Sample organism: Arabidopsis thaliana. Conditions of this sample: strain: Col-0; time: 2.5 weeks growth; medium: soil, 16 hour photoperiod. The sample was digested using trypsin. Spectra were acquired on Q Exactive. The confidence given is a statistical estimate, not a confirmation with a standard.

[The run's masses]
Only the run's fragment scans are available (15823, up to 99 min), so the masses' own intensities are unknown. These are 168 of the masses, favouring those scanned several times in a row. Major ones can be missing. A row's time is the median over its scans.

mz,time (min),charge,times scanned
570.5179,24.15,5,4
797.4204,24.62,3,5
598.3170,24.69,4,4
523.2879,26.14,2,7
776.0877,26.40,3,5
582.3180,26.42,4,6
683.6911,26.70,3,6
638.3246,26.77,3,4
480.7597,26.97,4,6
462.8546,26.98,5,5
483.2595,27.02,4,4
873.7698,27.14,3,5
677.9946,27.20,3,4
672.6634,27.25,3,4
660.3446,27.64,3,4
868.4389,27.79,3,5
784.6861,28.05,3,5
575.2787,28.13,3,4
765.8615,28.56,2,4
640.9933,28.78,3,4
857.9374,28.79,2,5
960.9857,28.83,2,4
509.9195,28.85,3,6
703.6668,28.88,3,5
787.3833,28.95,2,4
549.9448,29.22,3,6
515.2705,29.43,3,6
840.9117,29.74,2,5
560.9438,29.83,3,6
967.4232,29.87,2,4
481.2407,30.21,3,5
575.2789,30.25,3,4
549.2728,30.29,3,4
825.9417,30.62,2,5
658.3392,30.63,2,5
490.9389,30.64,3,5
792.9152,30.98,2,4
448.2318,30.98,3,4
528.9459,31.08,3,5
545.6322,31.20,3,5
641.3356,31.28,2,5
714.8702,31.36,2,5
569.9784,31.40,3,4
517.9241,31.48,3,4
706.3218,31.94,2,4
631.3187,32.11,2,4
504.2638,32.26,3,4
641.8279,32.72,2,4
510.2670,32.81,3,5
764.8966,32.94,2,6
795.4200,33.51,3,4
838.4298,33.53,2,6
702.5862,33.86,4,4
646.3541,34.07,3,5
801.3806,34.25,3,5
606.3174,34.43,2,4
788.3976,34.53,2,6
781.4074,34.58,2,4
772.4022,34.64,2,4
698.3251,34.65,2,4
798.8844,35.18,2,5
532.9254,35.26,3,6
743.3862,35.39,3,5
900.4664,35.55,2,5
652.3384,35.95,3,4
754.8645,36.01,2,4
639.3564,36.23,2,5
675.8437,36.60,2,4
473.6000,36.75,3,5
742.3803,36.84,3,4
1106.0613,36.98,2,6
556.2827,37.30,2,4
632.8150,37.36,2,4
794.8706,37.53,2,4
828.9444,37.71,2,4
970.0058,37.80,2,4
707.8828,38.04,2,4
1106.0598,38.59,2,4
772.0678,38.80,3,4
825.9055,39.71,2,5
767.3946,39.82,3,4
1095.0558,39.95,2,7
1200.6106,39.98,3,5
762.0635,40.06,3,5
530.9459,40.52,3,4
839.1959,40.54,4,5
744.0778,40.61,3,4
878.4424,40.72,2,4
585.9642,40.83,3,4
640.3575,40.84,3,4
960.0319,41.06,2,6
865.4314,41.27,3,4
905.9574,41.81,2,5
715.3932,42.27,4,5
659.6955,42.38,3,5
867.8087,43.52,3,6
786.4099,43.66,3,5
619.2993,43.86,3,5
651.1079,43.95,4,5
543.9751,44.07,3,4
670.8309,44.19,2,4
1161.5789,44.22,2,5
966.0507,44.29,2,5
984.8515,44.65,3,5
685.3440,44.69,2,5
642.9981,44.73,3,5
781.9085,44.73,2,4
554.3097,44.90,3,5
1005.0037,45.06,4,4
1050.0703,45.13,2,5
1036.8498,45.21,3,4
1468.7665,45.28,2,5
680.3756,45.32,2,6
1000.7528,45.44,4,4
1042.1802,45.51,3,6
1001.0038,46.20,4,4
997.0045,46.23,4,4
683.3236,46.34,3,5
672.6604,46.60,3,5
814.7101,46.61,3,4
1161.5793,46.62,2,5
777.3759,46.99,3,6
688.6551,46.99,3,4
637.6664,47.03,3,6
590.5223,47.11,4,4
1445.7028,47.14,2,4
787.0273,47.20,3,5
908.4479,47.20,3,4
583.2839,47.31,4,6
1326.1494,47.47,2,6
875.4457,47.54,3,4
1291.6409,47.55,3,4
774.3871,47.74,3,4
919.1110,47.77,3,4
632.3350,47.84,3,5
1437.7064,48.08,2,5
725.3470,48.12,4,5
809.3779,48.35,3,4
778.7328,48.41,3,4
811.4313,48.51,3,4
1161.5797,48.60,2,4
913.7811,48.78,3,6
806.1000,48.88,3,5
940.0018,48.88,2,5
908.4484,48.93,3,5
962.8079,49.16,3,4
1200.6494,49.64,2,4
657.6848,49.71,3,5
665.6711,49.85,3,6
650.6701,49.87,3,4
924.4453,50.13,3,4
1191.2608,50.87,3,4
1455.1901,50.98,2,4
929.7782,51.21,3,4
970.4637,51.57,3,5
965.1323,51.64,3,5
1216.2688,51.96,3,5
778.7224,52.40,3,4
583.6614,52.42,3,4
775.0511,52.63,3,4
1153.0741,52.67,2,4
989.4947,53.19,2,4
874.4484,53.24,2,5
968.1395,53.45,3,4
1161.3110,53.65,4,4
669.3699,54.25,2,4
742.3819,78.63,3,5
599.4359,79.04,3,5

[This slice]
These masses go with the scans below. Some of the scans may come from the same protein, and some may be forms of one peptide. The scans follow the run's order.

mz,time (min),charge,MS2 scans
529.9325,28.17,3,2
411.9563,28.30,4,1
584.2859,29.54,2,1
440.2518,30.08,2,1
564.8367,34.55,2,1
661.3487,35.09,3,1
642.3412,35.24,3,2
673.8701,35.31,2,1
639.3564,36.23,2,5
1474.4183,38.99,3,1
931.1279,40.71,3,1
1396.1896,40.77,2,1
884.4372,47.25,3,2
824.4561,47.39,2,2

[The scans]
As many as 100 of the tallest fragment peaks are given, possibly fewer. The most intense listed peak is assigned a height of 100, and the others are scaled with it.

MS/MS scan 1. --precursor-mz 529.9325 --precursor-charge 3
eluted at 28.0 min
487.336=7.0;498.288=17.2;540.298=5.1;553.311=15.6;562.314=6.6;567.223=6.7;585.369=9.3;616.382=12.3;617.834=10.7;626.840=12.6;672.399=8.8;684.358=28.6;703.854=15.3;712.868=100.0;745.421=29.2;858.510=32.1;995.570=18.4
Best hit: YGDEQHLEEALKR
ID confidence: high, 99%
Fragment matches:
ion	m/z
y12^2	712.868
y7	858.510
y6	745.421
y11^2	684.358
y8	995.570
y8^2	498.288
y9-H2O^2	553.311
y12-H2O^2	703.854
y10^2	626.840
y5	616.382
y10-H2O^2	617.834
y4	487.336
y9^2	562.314

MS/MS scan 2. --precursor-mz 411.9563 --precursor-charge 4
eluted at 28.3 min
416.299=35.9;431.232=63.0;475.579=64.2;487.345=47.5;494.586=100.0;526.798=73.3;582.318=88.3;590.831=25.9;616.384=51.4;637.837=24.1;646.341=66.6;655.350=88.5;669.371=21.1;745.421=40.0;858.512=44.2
Compared with scan 1, the neutral mass is about 57.02 Da heavier. Recurring here: scan 1's y4, y5, y6 and y7. Moved by the same mass, divided by the ion's charge: scan 1's y8^2 to 526.798, y9^2 to 590.831, y10^2 to 655.350.
Best hit: YGDEQH[Carbamidomethyl]LEEALKR
ID confidence: fairly high, 85%
Fragment matches:
ion	m/z
y12^3	494.586
y10^2	655.350
y9-NH3^2	582.318
y8^2	526.798
y10-H2O^2	646.341
y11^3	475.579
y5	616.384
y4	487.345
y7	858.512
y6	745.421
y3	416.299
y9^2	590.831

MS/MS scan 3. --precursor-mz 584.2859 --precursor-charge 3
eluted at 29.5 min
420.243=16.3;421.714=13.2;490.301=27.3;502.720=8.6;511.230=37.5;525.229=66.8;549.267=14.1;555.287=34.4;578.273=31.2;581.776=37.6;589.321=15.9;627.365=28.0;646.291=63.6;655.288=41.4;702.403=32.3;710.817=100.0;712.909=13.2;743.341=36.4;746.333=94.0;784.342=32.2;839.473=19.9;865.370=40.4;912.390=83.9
Best hit: YRYGDEQHLEEALK
ID confidence: high, 99%
Fragment matches:
ion	m/z
b11^2	710.817
b12^2	746.333
b7	912.390
b8^2	525.229
b10^2	646.291
b5	655.288
b9^2	581.776
y6	702.403
b6	784.342
y7	839.473
y7^2	420.243
y5	589.321

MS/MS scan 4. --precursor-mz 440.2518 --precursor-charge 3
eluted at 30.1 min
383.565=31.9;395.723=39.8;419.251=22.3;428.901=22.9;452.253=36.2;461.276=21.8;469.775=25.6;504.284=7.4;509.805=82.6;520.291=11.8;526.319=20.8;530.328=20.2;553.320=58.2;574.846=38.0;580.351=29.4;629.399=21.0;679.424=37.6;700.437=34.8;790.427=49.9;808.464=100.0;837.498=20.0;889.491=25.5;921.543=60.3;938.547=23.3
Best hit: NVSPIEVKFTGK
ID confidence: high, 99%
Fragment matches:
ion	m/z
y7	808.464
y9^2	509.805
y8	921.543
y10^2	553.320
y6	679.424
y4	452.253
y5	580.351
y8^2	461.276
internal-EVKF	504.284
Likely also present: VAPLTHAVGNVLK (3+, m/z 440.27): y6 629.399, y7 700.437, y8 837.498, y9 938.547

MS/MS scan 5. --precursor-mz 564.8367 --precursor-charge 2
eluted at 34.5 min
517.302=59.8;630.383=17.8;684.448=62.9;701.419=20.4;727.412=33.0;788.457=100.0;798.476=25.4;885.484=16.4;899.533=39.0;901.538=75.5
Best hit: NLISALPSSVK
ID confidence: high, 99%
Fragment matches:
ion	m/z
y8	788.457
y9	901.538
y5	517.302
y7	701.419
y6	630.383

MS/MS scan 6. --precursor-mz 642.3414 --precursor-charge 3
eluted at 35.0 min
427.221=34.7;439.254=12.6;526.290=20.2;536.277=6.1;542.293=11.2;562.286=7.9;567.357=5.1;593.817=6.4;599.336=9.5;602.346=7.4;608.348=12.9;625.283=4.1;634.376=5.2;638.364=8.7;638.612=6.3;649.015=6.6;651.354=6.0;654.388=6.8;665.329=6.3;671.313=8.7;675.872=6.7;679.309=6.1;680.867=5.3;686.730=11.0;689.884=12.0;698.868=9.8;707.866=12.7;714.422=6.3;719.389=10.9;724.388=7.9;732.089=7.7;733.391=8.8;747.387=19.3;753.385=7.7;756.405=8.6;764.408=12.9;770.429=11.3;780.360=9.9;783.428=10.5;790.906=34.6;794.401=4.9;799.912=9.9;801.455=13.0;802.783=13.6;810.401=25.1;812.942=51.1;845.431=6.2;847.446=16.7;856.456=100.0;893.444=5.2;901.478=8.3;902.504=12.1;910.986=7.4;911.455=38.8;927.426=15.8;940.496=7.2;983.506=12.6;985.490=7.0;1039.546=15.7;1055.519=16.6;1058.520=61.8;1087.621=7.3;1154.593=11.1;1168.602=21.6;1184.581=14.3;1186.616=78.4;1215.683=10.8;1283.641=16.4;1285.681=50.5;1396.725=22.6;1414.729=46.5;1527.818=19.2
Compared with scan 4, this peptide measures about 606.27 Da heavier. Moved by the same mass: that scan's y4 to 1058.520 (y9 here), y5 to 1186.616 (y10 here), y6 to 1285.681 (y11 here), y7 to 1414.729 (y12 here), y8 to 1527.818 (y13 here).
Best hit: NVSPIEVKFTGKQSYDL
ID confidence: high, 99%
Fragment matches:
ion	m/z
y15^2	856.456
y10	1186.616
y9	1058.520
y14^2	812.942
y11	1285.681
y12	1414.729
y8	911.455
internal-SPIE	427.221
y7	810.401
y12-H2O	1396.725
y10-H2O	1168.602
y13	1527.818
y15-H2O^2	847.446
y13^2	764.408
y12^2	707.866
y14^3	542.293
y12-H2O^2	698.868
y6	753.385
y10^2	593.817
internal-PIEVKF	714.422
y8-H2O	893.444
internal-PIEVK	567.357
y5	625.283

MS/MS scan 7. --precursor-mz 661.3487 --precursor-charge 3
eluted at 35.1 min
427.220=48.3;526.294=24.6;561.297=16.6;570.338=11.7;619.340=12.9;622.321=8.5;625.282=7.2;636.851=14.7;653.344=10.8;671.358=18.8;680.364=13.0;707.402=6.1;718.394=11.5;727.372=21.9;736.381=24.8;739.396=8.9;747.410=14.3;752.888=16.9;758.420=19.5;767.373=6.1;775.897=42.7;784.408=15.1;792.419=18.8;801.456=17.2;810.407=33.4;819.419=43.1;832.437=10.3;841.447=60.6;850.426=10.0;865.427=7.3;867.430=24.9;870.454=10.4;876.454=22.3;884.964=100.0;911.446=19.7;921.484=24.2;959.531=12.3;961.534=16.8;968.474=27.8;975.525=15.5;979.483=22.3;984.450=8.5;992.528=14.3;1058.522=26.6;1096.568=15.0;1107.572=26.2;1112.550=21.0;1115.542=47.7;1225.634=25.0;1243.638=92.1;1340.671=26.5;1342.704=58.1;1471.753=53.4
Best hit: NVSPIEVKFTGK[Carbamidomethyl]QSYDL
ID confidence: low, 45%
Other candidates: NVSPIEVKFTGKQSYD[Carbamidomethyl]L (very low, 15%)
Same sequence; the site is what is uncertain.
Fragment matches, taking the likeliest candidate:
ion	m/z
y15^2	884.964
y10	1243.638
y14^2	841.447
y11	1342.704
y12	1471.753
internal-SPIE	427.220
y9	1115.542
y6	810.407
y8	968.474
y10-H2O	1225.634
y7	867.430
y12^2	736.381
y15-NH3^2	876.454
y12-H2O^2	727.372
y14^3	561.297
y13-NH3^2	784.408
y14-H2O^2	832.437
b7	739.396
y10^2	622.321
y5	625.282

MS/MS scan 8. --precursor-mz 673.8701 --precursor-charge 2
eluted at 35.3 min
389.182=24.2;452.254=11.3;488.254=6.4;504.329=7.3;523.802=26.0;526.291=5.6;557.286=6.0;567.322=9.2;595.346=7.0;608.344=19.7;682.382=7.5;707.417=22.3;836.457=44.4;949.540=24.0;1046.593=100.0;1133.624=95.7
Compared with scan 4, the neutral mass is about 27.99 Da heavier. The peaks in common include that scan's y4. Shifted by that mass, divided by the ion's charge: scan 4's y5 to 608.344, y6 to 707.417, y7 to 836.457, y8 to 949.540, y9^2 to 523.802.
Best hit: NVSPIEVK[Formyl]FTGK
ID confidence: fairly high, 85%
Fragment matches:
ion	m/z
y9	1046.593
y10	1133.624
y7	836.457
y9^2	523.802
y8	949.540
y6	707.417
y5	608.344
y4	452.254
y10^2	567.322
internal-PIEVK[Formyl]	595.346

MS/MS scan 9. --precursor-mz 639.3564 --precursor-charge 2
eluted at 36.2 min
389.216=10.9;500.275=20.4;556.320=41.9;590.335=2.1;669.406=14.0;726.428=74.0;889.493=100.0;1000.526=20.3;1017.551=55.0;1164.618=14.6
Best hit: IFQYGLGGGIPR
ID confidence: high, 99%
Fragment matches:
ion	m/z
y9	889.493
y8	726.428
y10	1017.551
y6	556.320
y10-NH3	1000.526
y11	1164.618
y7	669.406
b3	389.216

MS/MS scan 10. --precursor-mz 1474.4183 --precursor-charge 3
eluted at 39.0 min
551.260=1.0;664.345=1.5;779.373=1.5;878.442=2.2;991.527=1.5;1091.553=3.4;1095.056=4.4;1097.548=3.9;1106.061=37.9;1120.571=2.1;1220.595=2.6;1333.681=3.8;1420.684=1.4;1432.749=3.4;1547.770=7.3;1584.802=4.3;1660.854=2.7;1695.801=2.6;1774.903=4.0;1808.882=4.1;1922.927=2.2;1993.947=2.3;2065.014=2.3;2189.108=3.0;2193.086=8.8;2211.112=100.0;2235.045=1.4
Best hit: AALDQNHLKQLEGSQFGFLLQMGTHQFSVM[Oxidation]FLHYILSR
ID confidence: very low, 30%
Other candidates: AALDQNHLKQLEGSQFGFLLQM[Oxidation]GTHQFSVMFLHYILSR (very low, 20%); MLTATGPVGQTHWTDSTANNPSPPANSADVQLKQELGAIFKK (very low, 5%)
Fragment matches, taking the likeliest candidate:
ion	m/z
b20	2211.112
b20^2	1106.061
y18-H2O	2193.086
b32-NH3^2	1808.882
b20-NH3^2	1097.548
y17-H2O	2065.014
b9	991.527

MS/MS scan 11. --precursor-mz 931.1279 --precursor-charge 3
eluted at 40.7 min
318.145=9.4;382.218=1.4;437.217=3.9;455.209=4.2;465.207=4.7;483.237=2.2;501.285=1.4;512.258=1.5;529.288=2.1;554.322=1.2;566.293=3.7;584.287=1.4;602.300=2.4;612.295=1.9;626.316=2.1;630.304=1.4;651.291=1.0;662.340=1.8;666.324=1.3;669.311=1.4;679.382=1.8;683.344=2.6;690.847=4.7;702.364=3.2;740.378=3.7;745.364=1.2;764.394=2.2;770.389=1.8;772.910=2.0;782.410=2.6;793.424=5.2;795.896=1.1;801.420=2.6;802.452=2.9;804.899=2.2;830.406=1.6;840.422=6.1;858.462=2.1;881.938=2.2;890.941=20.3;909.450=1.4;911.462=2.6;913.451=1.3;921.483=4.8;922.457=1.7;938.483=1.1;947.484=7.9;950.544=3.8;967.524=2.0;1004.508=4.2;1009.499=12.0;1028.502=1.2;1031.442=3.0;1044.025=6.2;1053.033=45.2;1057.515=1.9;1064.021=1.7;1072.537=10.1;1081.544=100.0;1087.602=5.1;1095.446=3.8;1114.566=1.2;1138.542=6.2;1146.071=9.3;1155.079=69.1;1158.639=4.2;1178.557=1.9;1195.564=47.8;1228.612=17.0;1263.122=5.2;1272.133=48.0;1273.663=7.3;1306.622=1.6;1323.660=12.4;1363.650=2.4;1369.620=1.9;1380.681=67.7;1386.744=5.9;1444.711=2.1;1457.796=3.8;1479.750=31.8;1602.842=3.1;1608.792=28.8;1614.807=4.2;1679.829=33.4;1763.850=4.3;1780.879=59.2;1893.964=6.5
Best hit: FTSFFGPNITAEVGKGESENLYEVR
ID confidence: high, 99%
Fragment matches:
ion	m/z
y20^2	1081.544
y21^2	1155.079
y12	1380.681
y16	1780.879
y23^2	1272.133
y10	1195.564
y19^2	1053.033
y15	1679.829
y13	1479.750
y14	1608.792
y16^2	890.941
y22^2	1228.612
y11	1323.660
y8	1009.499
y20-H2O^2	1072.537
b3-H2O	318.145
y21-H2O^2	1146.071
y17^2	947.484
y17	1893.964
y9	1138.542
y19-H2O^2	1044.025
y15^2	840.422
y6	793.424
y23-H2O^2	1263.122
y12^2	690.847
y16-NH3	1763.850
y18^2	1004.508
y13^2	740.378
y4	566.293
y12-NH3	1363.650
y16-H2O^2	881.938
y14^2	804.899
internal-PNITAE	626.316
y11^2	662.340
y5	679.382
y11-NH3	1306.622
b6-H2O	669.311
y14-H2O^2	795.896
y17-H2O^2	938.483

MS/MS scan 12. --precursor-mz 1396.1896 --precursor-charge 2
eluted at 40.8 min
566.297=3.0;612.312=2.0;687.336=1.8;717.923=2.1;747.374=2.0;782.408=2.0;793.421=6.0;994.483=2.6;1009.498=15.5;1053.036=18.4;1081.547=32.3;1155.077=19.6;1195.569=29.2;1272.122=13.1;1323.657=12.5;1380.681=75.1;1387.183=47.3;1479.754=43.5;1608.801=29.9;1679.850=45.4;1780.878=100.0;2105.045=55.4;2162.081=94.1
Same neutral mass as scan 11, at another charge and at about the same time. Shared peaks include scan 11's y13, y14, y15, y16, y19^2, y20^2, y21^2 and y23^2.
Best hit: FTSFFGPNITAEVGKGESENLYEVR
ID confidence: high, 99%
Fragment matches:
ion	m/z
y16	1780.878
y20	2162.081
y12	1380.681
y19	2105.045
parent-H2O^2	1387.183
y15	1679.850
y13	1479.754
y20^2	1081.547
y14	1608.801
y10	1195.569
y21^2	1155.077
y19^2	1053.036
y8	1009.498
y23^2	1272.122
y11	1323.657
y6	793.421
y4	566.297
b9-NH3	994.483

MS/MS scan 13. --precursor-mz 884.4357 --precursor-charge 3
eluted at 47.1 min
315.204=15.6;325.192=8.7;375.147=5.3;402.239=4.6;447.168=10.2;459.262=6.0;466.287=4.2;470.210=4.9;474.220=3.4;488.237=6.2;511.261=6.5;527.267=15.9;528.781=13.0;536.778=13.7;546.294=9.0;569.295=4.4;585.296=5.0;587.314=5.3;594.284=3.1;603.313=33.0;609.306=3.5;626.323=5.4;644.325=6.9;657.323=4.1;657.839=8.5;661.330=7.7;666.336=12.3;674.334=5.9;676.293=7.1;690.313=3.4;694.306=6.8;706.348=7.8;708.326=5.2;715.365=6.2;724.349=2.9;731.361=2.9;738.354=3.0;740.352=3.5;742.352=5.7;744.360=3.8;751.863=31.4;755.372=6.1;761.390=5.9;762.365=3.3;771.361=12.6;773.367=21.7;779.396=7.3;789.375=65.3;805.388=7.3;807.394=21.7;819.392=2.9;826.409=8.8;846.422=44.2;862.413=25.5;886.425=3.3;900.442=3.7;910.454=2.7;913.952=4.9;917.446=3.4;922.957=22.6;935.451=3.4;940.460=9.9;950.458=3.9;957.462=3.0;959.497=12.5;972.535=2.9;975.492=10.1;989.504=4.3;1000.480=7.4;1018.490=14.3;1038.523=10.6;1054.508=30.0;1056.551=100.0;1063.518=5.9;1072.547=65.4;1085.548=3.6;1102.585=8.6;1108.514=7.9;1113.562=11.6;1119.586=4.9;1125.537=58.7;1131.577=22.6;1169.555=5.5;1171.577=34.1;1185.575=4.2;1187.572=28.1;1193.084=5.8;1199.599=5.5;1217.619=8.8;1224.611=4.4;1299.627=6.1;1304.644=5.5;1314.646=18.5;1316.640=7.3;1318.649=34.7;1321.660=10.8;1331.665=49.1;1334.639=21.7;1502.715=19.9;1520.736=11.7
Best hit: unidentified

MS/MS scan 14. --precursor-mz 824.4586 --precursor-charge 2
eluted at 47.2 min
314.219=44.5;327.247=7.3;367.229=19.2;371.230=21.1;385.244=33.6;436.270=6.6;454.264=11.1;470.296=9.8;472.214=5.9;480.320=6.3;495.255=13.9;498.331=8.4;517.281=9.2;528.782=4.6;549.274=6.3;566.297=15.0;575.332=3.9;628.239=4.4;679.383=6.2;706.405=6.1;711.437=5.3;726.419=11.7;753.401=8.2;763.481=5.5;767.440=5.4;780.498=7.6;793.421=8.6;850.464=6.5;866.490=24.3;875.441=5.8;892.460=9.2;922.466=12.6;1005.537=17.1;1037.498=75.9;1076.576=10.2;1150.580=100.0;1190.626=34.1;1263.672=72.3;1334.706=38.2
Best hit: SLLALLDENIANAYK
ID confidence: high, 99%
Fragment matches:
ion	m/z
y10	1150.580
y9	1037.498
y11	1263.672
y12	1334.706
b4	385.244
b4-H2O	367.229
y5	566.297
y4	495.255
y8	922.466
y7	793.421
b5	498.331
b5-H2O	480.320
y5-NH3	549.274
y6	679.383

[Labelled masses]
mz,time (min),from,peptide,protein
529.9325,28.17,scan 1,YGDEQHLEEALKR,APE1 (A0A384KYJ2)
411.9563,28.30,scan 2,YGDEQH[Carbamidomethyl]LEEALKR,APE1 (A0A384KYJ2)
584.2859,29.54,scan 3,YRYGDEQHLEEALK,APE1 (A0A384KYJ2)
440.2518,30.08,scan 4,NVSPIEVKFTGK,psaD1 (or a close relative)
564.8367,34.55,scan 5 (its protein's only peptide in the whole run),NLISALPSSVK,ROQH (rests on one peptide)
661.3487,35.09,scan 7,NVSPIEVKFTGK[Carbamidomethyl]QSYDL (only a guess),"psaD1 (or a close relative), if the peptide is right"
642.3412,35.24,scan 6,NVSPIEVKFTGKQSYDL,psaD1 (or a close relative)
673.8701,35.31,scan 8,NVSPIEVK[Formyl]FTGK,psaD1 (or a close relative)
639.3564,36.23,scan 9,IFQYGLGGGIPR,APE1 (A0A384KYJ2)
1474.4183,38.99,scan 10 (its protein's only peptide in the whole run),AALDQNHLKQLEGSQFGFLLQMGTHQFSVM[Oxidation]FLHYILSR (only a guess),"F12K21.5 (Q9LNM3), if the peptide is right (rests on one peptide)"
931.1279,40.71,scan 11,FTSFFGPNITAEVGKGESENLYEVR,APE1 (A0A384KYJ2)
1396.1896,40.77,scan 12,FTSFFGPNITAEVGKGESENLYEVR,APE1 (A0A384KYJ2)
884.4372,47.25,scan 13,unlabelled,-
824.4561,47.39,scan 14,SLLALLDENIANAYK,"Dimethylallyl, adenosine tRNA methylthiotransferase (Q8VY70)"

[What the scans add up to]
- Scans 1, 2, 3, 9, 11 and 12: 4 peptides of APE1 (AXX17_At5g36010, A0A384KYJ2). These scans cover residues 180-206 and 248-272 of its 286 residues.
- Scans 4, 6 and 8: 2 peptides of Photosystem I reaction center subunit II-1, chloroplastic (psaD1, Q9S7H1). These scans cover residues 192-208 of its 208 residues. Each could also come from a close relative. Scan 7 may belong here too.